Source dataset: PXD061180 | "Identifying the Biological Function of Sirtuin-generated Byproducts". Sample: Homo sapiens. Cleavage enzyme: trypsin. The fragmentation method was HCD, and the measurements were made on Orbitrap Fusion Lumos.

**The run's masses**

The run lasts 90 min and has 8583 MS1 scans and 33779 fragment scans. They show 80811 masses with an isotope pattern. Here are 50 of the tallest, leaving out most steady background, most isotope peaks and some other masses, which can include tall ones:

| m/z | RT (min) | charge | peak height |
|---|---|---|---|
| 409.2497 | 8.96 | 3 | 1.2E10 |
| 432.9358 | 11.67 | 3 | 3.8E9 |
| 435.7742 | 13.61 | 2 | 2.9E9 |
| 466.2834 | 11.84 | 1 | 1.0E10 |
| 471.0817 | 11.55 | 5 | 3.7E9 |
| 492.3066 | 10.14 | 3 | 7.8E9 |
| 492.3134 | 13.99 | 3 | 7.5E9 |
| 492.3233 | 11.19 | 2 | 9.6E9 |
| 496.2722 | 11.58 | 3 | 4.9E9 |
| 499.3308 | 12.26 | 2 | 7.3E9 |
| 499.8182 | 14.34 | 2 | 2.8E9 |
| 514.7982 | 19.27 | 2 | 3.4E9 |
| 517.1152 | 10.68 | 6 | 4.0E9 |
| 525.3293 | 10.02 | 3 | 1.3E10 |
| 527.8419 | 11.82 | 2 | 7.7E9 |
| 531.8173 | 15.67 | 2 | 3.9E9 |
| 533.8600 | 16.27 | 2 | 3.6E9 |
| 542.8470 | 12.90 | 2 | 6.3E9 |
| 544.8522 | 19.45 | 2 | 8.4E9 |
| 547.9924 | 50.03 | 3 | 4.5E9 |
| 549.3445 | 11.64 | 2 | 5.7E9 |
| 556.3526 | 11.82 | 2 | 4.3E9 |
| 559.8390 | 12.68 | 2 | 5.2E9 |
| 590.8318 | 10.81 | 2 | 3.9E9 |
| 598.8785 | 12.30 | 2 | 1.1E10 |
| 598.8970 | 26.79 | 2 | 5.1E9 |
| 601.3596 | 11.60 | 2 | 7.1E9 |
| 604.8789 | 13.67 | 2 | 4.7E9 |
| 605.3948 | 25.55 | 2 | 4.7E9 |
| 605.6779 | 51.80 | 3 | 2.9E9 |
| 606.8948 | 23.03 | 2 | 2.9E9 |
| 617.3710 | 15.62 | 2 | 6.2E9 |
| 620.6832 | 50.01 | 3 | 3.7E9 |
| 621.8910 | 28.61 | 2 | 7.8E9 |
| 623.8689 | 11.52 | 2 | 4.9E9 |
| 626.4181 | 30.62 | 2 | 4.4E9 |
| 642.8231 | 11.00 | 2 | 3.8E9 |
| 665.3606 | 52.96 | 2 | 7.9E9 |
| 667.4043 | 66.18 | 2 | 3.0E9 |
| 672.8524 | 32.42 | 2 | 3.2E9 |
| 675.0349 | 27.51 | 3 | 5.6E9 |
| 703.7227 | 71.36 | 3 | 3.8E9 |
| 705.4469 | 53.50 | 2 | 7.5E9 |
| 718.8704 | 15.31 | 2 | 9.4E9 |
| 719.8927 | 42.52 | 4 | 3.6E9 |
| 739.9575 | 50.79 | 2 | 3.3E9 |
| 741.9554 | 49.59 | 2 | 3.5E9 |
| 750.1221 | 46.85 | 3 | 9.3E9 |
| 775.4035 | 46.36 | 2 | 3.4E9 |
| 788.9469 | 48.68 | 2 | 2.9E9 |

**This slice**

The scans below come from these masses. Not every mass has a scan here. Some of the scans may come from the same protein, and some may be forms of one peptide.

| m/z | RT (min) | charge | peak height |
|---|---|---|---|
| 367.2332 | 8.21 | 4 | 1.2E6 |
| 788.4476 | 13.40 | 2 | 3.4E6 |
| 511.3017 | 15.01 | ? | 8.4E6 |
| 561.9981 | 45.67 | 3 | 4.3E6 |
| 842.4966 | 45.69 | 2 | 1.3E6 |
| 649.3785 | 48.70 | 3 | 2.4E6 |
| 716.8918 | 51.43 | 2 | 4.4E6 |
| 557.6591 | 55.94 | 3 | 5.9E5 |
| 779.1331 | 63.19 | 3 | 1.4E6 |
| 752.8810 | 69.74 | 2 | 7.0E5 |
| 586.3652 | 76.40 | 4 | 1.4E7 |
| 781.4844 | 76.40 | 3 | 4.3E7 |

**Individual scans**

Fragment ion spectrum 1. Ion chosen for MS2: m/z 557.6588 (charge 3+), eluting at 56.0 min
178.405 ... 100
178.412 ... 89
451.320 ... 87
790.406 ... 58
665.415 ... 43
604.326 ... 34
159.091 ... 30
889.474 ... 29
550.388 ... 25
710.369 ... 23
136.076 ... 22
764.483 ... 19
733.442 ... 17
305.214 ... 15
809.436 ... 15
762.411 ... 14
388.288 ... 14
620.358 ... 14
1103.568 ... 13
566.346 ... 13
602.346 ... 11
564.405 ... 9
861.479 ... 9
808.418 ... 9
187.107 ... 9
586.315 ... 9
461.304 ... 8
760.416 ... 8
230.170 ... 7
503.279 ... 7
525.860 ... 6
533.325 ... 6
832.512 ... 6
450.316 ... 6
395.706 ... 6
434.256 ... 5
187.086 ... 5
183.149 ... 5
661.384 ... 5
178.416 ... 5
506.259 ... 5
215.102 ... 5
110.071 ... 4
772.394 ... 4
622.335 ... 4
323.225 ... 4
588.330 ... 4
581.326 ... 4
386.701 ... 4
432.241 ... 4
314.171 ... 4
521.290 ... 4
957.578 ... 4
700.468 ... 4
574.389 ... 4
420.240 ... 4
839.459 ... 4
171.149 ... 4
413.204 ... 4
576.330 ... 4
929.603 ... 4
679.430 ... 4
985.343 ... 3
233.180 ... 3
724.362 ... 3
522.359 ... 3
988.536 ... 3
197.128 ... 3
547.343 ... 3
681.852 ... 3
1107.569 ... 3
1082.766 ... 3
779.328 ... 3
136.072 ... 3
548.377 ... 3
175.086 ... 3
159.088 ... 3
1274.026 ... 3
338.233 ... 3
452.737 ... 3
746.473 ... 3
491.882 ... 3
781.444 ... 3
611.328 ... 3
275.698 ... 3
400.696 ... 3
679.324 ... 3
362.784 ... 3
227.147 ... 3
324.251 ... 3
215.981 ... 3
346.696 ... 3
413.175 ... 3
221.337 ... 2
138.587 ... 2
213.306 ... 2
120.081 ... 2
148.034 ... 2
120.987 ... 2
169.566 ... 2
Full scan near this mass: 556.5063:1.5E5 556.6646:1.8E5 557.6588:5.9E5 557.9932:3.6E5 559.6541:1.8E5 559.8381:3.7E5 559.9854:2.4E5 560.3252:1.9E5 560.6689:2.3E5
Assigned peaks:
305.214  intact tag
420.240  b1
451.320  y1
503.279  b2-H2O
521.290  b2
566.346  y2
602.346  b3-H2O
620.358  b3
679.430  y3
733.442  b4
832.512  b5
839.459  y4
Match: [+304.2071]-DTVLVC[+57.0215]LDK[+304.2071] (confident)
From: Mitogen-activated protein kinase kinase kinase kinase 5 (MAP4K5, Q9Y4K4)

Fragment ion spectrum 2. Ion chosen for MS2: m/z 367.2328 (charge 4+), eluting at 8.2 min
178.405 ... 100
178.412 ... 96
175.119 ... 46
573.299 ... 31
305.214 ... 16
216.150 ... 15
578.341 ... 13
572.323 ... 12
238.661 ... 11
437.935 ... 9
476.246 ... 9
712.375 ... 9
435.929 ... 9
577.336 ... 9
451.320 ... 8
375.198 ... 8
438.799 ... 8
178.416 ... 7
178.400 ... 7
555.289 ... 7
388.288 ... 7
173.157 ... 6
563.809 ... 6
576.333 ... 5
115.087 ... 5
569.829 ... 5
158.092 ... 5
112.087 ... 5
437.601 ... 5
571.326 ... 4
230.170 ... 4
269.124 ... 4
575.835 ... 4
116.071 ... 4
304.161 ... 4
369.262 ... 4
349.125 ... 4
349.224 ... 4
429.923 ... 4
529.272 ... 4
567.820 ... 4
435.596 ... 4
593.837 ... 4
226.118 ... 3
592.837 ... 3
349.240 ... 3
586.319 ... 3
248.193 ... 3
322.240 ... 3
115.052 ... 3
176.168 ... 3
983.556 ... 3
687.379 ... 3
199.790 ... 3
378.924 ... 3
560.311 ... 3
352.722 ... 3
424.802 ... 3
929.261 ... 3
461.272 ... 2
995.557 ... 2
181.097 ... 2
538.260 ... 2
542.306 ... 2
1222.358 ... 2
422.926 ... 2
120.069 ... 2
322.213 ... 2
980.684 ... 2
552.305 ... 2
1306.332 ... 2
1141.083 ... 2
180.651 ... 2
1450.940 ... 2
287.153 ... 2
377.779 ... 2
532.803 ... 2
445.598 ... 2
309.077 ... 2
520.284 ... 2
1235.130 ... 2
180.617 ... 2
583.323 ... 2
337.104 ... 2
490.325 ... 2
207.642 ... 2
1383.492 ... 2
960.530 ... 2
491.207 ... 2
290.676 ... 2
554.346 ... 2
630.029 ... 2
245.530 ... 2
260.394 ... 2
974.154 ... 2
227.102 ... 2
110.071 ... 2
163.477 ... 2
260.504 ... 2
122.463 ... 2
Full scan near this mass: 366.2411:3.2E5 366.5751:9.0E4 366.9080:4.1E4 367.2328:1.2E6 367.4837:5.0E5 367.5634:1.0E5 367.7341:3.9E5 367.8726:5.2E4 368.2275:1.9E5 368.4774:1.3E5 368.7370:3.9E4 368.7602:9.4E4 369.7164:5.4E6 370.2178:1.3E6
Assigned peaks:
112.087  Imm-R-NH3
158.092  y1-NH3
175.119  y1
287.153  y5++
304.161  y2
305.214  intact tag
369.262  b1++
375.198  y3
438.799  b2-NH3++
476.246  y4
555.289  y5-H2O
573.299  y5
712.375  y6-NH3
Match: [+304.2071]-K[+304.2071]RPTAER (confident)
From: Mitogen-activated protein kinase kinase kinase kinase 5 (MAP4K5, Q9Y4K4)

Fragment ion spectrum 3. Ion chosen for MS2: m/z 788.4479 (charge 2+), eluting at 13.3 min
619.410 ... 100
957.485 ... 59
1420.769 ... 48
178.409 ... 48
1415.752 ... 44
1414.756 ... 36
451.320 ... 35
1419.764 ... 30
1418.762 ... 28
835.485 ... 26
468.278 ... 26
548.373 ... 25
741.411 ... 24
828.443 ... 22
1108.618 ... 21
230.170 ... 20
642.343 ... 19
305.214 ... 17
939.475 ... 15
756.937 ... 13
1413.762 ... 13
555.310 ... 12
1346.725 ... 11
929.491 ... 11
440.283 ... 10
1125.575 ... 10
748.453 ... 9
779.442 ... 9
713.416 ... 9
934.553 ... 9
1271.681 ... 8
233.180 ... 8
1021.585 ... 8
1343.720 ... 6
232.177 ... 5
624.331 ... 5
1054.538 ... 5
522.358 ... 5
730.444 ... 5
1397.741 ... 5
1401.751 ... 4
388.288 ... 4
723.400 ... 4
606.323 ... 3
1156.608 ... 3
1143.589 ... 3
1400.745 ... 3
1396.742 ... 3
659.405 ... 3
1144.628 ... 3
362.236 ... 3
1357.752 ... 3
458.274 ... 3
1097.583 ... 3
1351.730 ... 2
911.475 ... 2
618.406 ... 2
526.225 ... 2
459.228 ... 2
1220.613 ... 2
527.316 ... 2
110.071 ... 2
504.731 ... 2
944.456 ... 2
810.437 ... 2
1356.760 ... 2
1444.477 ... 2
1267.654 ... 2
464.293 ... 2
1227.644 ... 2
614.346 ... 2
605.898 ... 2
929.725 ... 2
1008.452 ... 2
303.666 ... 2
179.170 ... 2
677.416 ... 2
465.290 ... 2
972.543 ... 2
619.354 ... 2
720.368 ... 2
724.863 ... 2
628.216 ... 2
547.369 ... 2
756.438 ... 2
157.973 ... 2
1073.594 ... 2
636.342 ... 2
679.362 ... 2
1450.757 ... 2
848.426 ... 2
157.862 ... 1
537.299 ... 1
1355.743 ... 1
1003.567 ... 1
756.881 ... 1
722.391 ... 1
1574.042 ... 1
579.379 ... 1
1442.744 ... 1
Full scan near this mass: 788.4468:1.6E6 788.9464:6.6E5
Assigned peaks:
305.214  intact tag
440.283  a1
451.320  y1
468.278  b1
522.358  y2
527.316  a2
537.299  b2-H2O
555.310  b2
614.346  a3
619.410  y3
624.331  b3-H2O
642.343  b3
713.416  a4
723.400  b4-H2O
730.444  y4-H2O
741.411  b4
748.453  y4
779.442  prec-H2O++
810.437  b5-H2O
828.443  b5
835.485  y5
929.491  a6
934.553  y6
939.475  b6-H2O
957.485  b6
1003.567  y7-H2O
1021.585  y7
1054.538  b7
1097.583  a8
1108.618  y8
1125.575  b8
Match: [+304.2071]-YSSVSEPAK[+304.2071] (confident)
From: Phospholipase A-2-activating protein (PLAA, Q9Y263)
Probable co-eluting peptide: [+304.2071]-GPM[+15.9949]NQC[+57.0215]LVATGTHEPK[+304.2071] [z=3] - y2 548.373, b3 606.323, y3 677.416, b4 720.368, b5 848.426, y6 972.543, b6 1008.452, y7 1073.594, y8 1144.628, b8 1220.613

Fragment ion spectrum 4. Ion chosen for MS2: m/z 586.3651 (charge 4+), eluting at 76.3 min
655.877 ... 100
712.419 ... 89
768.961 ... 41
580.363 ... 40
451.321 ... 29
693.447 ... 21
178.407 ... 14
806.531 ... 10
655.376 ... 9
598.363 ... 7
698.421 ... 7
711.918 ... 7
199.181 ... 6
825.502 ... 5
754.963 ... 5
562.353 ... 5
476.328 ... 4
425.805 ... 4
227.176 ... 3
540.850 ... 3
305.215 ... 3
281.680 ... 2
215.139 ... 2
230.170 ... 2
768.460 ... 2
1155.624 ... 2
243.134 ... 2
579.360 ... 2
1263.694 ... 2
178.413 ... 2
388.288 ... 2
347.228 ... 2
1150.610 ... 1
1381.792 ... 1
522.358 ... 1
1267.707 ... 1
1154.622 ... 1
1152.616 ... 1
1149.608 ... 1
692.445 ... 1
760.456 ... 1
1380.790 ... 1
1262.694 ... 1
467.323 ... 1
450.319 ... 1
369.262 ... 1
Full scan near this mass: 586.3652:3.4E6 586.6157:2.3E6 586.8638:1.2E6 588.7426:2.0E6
Assigned peaks:
199.181  int(LI-CO)
215.139  int(LT)
227.176  int(LI)
243.134  int(LE)
281.680  y2-H2O++
305.215  intact tag
347.228  y3++
369.262  b1++
425.805  b2++
451.321  y1
467.323  b3-H2O++
476.328  b3++
540.850  b4++
562.353  y2-H2O
580.363  y2
598.363  b5++
655.877  b6++
693.447  y3
712.419  b7++
768.961  b8++
806.531  y4
825.502  b9++
Match: [+304.2071]-K[+304.2071]LTEDDLILLEK[+304.2071] (confident)
From: Phospholipase A-2-activating protein (PLAA, Q9Y263)

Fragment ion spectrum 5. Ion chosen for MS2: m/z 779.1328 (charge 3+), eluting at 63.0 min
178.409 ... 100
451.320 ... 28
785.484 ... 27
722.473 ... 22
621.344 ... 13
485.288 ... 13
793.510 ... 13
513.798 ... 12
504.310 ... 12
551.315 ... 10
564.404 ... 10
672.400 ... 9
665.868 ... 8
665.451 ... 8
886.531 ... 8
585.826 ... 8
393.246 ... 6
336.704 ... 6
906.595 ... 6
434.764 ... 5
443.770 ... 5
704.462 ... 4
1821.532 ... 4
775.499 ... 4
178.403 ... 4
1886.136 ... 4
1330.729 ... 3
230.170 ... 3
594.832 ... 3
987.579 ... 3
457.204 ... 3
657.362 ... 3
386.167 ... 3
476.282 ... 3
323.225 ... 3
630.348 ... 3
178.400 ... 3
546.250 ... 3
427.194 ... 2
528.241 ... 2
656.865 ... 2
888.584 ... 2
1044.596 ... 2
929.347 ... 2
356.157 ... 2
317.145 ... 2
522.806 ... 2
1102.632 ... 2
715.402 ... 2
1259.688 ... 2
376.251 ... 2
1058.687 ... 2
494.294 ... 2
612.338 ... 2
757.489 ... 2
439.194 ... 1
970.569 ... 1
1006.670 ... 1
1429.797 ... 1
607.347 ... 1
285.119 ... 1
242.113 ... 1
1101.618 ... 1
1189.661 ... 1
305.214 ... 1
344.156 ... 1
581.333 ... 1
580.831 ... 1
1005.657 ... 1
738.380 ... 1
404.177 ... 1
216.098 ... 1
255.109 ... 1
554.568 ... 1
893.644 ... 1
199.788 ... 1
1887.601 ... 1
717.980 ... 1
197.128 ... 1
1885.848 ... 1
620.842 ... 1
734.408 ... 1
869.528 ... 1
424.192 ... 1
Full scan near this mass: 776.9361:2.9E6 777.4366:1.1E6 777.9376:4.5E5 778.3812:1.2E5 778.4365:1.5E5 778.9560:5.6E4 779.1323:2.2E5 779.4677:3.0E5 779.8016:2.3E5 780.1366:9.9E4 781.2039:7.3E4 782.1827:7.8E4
Assigned peaks:
216.098  int(TGG)
305.214  intact tag
317.145  int(TTGG)
376.251  b1
451.320  y1
504.310  b2
564.404  y2
665.451  y3
672.400  b4
704.462  y4-H2O
722.473  y4
757.489  a5
775.499  y5-H2O
785.484  b5
793.510  y5
886.531  b6
888.584  y6-H2O
906.595  y6
987.579  b7
1005.657  y7
1044.596  b8
1058.687  y8-H2O
1101.618  b9
1259.688  b11
1330.729  b12
1429.797  b13
Match: [+304.2071]-AQPAITTGGSAAVLAGTIK[+304.2071] (confident)
From: E1A-binding protein p400 (EP400, Q96L91)

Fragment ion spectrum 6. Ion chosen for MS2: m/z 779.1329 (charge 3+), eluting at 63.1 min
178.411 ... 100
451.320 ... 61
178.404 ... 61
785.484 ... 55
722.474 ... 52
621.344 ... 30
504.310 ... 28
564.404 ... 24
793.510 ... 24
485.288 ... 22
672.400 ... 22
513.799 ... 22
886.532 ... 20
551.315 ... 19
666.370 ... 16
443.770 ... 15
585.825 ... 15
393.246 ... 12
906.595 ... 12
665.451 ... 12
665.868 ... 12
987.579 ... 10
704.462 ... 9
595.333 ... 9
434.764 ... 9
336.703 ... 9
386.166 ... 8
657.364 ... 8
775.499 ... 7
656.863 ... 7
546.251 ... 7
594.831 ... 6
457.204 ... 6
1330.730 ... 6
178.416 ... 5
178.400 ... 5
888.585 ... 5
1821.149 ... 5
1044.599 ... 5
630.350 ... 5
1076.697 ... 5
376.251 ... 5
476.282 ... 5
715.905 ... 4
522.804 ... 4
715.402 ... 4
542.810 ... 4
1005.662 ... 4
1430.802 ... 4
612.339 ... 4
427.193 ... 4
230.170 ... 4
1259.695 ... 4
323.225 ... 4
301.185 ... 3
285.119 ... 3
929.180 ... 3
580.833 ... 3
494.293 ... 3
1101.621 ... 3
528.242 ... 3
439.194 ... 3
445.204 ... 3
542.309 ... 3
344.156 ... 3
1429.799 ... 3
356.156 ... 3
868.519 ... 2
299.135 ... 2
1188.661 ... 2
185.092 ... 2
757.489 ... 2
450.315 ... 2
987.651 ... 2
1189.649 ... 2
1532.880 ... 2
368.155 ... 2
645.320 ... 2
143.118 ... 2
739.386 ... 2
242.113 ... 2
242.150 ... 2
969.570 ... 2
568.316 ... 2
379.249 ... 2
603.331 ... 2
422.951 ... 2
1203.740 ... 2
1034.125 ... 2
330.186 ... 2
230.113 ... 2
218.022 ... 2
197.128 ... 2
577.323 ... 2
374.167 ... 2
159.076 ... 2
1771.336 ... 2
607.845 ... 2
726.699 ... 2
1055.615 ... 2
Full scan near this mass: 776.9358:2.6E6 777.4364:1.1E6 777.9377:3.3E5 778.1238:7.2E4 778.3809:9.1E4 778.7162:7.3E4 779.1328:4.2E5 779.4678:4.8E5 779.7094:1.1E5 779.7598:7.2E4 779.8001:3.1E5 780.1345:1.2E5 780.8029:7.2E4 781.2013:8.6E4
The same precursor as scan 5 and at about the same time. Shared peaks include that scan's b13, y1, y2, y3, y4, y5, y6 and y7.
Assigned peaks:
159.076  int(TG)
230.113  int(SAA)
242.150  int(AAV)
376.251  b1
451.320  y1
504.310  b2
564.404  y2
665.451  y3
672.400  b4
704.462  y4-H2O
722.474  y4
757.489  a5
775.499  y5-H2O
785.484  b5
793.510  y5
868.519  b6-H2O
886.532  b6
888.585  y6-H2O
906.595  y6
969.570  b7-H2O
987.579  b7
987.651  y7-H2O
1005.662  y7
1044.599  b8
1076.697  y8
1101.621  b9
1188.661  b10
1259.695  b11
1330.730  b12
1429.799  b13
1430.802  b13 isotope
Match: [+304.2071]-AQPAITTGGSAAVLAGTIK[+304.2071] (confident)
From: E1A-binding protein p400 (EP400, Q96L91)

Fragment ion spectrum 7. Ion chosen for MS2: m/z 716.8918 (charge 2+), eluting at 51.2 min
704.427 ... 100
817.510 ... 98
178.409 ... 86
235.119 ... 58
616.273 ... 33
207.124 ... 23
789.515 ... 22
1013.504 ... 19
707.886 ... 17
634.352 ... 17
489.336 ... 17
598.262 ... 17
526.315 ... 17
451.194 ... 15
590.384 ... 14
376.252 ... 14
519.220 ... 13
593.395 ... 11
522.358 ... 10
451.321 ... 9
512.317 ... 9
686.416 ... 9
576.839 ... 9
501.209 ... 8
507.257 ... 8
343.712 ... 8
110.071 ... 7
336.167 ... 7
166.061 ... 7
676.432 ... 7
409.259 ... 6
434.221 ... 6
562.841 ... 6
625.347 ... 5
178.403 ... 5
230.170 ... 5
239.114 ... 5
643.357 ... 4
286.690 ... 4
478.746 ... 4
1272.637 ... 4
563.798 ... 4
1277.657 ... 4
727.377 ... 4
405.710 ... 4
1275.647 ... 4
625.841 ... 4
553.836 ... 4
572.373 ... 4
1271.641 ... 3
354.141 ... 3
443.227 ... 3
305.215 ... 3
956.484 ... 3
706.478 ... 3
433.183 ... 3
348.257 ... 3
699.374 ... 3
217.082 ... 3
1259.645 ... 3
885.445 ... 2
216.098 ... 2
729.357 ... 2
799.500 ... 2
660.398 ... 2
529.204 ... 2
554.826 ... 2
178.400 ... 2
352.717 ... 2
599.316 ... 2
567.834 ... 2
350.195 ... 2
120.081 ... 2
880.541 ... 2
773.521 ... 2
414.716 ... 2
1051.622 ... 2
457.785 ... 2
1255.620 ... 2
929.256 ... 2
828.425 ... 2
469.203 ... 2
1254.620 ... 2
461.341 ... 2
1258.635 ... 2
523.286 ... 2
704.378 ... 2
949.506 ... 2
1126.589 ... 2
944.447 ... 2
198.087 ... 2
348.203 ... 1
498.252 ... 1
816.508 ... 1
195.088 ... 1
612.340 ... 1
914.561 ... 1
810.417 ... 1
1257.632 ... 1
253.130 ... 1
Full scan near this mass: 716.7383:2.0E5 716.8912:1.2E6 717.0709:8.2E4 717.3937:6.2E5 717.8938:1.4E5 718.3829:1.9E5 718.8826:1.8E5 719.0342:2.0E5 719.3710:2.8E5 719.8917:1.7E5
Assigned peaks:
110.071  Imm-H
120.081  Imm-F
198.087  int(TN-H2O)
207.124  int(PH-CO)
216.098  int(TN)
217.082  int(TD)
235.119  int(PH)
239.114  int(HT)
305.215  intact tag
336.167  int(PHT)
348.203  int(LPH)
348.257  a1
354.141  int(HTD)
376.252  b1
451.194  int(PHTD)
461.341  a2
489.336  b2
501.209  y4-H2O
519.220  y4
526.315  b7++
567.834  b8-H2O++
572.373  b3-H2O
576.839  b8++
590.384  b3
598.262  y5-H2O
616.273  y5
625.347  b9-H2O++
625.841  b9-NH3++
634.352  b9++
676.432  a4
686.416  b4-H2O
704.427  b4
707.886  prec-H2O++
729.357  y6
789.515  a5
799.500  b5-H2O
817.510  b5
914.561  b6
944.447  y8
1051.622  b7
Match: [+304.2071]-ALTNLPHTDF (confident)
From: Eukaryotic translation initiation factor 3 subunit K (EIF3K, Q9UBQ5)

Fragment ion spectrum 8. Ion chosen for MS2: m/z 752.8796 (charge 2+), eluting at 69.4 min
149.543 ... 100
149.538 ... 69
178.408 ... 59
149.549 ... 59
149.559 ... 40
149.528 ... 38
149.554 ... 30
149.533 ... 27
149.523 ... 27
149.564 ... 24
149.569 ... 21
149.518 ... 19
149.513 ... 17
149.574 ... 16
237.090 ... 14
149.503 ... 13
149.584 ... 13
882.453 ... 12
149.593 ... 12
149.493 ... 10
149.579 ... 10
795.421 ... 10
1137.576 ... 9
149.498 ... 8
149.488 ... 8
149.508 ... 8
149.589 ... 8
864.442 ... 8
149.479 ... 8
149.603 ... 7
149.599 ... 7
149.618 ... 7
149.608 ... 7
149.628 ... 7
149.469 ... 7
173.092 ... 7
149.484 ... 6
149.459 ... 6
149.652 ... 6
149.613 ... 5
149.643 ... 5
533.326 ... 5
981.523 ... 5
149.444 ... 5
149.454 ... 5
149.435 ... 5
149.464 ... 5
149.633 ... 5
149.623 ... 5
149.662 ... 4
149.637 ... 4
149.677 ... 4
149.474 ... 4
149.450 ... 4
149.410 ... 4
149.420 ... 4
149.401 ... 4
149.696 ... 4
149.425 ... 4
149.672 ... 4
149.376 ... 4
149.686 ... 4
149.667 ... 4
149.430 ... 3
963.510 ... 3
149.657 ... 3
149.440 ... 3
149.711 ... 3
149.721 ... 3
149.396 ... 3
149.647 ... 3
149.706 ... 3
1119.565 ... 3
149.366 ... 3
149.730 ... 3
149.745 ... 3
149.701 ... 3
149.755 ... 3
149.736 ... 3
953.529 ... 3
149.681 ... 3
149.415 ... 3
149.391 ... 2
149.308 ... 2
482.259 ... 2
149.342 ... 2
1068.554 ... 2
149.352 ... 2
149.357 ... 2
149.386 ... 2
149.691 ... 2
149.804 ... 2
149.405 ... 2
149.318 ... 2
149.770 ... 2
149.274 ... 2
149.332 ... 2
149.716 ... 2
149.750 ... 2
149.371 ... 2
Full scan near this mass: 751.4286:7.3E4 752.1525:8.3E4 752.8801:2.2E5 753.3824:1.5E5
Assigned peaks:
173.092  y2-CH4SO
237.090  y2
533.326  b2
795.421  b4
864.442  b5-H2O
882.453  b5
953.529  a6
963.510  b6-H2O
981.523  b6
1068.554  b7
1137.576  b8-H2O
Match: [+304.2071]-IDFDSVSSIM[+15.9949]A (likely)
From: Eukaryotic translation initiation factor 3 subunit K (EIF3K, Q9UBQ5), if the peptide is right

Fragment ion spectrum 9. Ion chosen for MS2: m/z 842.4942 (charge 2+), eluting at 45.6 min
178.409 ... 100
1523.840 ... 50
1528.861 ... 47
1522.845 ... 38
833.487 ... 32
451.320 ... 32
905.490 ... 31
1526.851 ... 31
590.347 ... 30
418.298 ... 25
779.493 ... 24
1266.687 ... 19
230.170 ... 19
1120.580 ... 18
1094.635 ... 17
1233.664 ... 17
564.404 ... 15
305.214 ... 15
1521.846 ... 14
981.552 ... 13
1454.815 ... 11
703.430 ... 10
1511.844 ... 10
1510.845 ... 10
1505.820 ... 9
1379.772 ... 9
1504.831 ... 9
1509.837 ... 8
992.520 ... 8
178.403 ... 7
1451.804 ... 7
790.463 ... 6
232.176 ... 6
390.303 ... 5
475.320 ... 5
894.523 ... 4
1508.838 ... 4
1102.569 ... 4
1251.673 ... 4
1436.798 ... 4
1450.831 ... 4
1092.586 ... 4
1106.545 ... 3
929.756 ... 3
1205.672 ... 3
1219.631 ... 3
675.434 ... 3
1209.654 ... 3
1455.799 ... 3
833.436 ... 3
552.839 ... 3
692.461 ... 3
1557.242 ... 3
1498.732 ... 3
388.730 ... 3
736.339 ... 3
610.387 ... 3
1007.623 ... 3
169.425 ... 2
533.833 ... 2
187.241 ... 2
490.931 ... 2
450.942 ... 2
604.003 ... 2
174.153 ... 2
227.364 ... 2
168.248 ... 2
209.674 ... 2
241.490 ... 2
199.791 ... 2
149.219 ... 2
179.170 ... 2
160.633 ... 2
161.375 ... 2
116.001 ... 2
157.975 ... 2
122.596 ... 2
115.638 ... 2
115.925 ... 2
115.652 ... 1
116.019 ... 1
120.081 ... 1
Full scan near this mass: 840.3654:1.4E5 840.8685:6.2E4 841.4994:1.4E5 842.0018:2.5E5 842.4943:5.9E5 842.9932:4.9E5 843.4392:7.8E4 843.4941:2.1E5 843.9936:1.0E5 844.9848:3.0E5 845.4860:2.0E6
Assigned peaks:
305.214  intact tag
390.303  a1
418.298  b1
451.320  y1
475.320  b2
564.404  y2
590.347  b3
675.434  y3-NH3
692.461  y3
703.430  b4
779.493  y4
790.463  b5
833.487  prec-H2O++
894.523  y5
905.490  b6
981.552  y6
992.520  b7
1092.586  a8
1094.635  y7
1102.569  b8-H2O
1120.580  b8
1205.672  a9
1209.654  y8
1233.664  b9
1266.687  y9
Match: [+304.2071]-LGDLSDSQLK[+304.2071] (confident)
From: Eukaryotic translation initiation factor 3 subunit K (EIF3K, Q9UBQ5)

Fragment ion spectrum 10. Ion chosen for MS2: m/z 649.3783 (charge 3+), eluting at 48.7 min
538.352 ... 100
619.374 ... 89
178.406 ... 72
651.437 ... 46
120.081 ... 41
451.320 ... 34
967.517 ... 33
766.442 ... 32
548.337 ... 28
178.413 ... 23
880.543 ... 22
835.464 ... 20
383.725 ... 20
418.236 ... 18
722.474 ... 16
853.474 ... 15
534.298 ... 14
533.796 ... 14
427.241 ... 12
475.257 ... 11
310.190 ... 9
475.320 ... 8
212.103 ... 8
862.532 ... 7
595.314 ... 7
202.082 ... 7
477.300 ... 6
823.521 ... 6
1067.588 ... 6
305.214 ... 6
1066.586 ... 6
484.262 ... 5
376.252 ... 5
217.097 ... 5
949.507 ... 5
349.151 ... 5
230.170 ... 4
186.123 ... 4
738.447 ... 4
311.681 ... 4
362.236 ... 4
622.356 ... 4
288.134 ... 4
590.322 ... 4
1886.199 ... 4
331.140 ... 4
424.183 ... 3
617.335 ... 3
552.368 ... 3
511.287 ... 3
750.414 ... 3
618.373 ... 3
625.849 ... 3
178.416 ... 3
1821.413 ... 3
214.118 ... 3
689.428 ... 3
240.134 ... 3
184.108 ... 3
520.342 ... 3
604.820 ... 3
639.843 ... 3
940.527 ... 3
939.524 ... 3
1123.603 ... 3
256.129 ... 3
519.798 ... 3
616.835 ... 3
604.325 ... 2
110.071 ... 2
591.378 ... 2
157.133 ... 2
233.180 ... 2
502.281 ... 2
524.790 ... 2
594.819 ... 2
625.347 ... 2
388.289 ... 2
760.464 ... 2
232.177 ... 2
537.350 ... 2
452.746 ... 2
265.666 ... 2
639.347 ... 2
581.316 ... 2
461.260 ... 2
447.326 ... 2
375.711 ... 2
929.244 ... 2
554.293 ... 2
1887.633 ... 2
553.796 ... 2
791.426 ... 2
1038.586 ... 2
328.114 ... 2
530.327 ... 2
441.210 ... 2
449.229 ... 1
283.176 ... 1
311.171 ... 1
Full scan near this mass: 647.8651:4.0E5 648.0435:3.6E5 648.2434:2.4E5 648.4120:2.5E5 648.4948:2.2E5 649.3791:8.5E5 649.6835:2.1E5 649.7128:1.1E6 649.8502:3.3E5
Assigned peaks:
120.081  Imm-F
186.123  int(NV-CO)
202.082  int(SN)
214.118  int(NV)
305.214  intact tag
331.140  int(FSN-H2O)
349.151  int(FSN)
376.252  b1
451.320  y1
477.300  b2
520.342  a3
530.327  b3-H2O
538.352  y2
548.337  b3
591.378  a4
619.374  b4
651.437  y3
722.474  y4
738.447  a5
766.442  b5
823.521  y5
835.464  b6-H2O
853.474  b6
862.532  y6-H2O
880.543  y6
939.524  a7
940.527  a7 isotope
949.507  b7-H2O
967.517  b7
1038.586  a8
1066.586  b8
1067.588  b8 isotope
1123.603  b9
Match: [+304.2071]-ATAAFSNVGTAISK[+304.2071] (confident)
From: Tumor protein D53 (TPD52L1, Q16890)

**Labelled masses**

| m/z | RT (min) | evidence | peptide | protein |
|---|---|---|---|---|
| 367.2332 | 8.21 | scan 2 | [+304.2071]-K[+304.2071]RPTAER | MAP4K5 |
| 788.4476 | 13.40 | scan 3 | [+304.2071]-YSSVSEPAK[+304.2071] | PLAA |
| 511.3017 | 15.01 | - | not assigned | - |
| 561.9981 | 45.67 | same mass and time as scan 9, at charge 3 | [+304.2071]-LGDLSDSQLK[+304.2071] | EIF3K |
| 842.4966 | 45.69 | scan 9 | [+304.2071]-LGDLSDSQLK[+304.2071] | EIF3K |
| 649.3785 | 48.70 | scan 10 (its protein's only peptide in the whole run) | [+304.2071]-ATAAFSNVGTAISK[+304.2071] | TPD52L1 (rests on one peptide) |
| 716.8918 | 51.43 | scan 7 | [+304.2071]-ALTNLPHTDF | EIF3K |
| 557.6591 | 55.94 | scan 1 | [+304.2071]-DTVLVC[+57.0215]LDK[+304.2071] | MAP4K5 |
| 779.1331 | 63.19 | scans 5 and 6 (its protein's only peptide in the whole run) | [+304.2071]-AQPAITTGGSAAVLAGTIK[+304.2071] | EP400 (rests on one peptide) |
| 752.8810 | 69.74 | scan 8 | [+304.2071]-IDFDSVSSIM[+15.9949]A (uncertain) | EIF3K, if the peptide is right |
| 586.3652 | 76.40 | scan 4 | [+304.2071]-K[+304.2071]LTEDDLILLEK[+304.2071] | PLAA |
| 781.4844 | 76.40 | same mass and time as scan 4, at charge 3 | [+304.2071]-K[+304.2071]LTEDDLILLEK[+304.2071] | PLAA |

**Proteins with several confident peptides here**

- Scans 1 and 2: 2 peptides of Mitogen-activated protein kinase kinase kinase kinase 5 (MAP4K5, Q9Y4K4). These scans cover residues 264-270 and 737-745 of its 846 residues.
- Scans 3 and 4: 2 peptides of Phospholipase A-2-activating protein (PLAA, Q9Y263). These scans cover residues 567-578 and 775-783 of its 795 residues.
- Scans 7 and 9: 2 peptides of Eukaryotic translation initiation factor 3 subunit K (EIF3K, Q9UBQ5). These scans cover residues 73-82 and 162-171 of its 218 residues. Scan 8 may belong here too.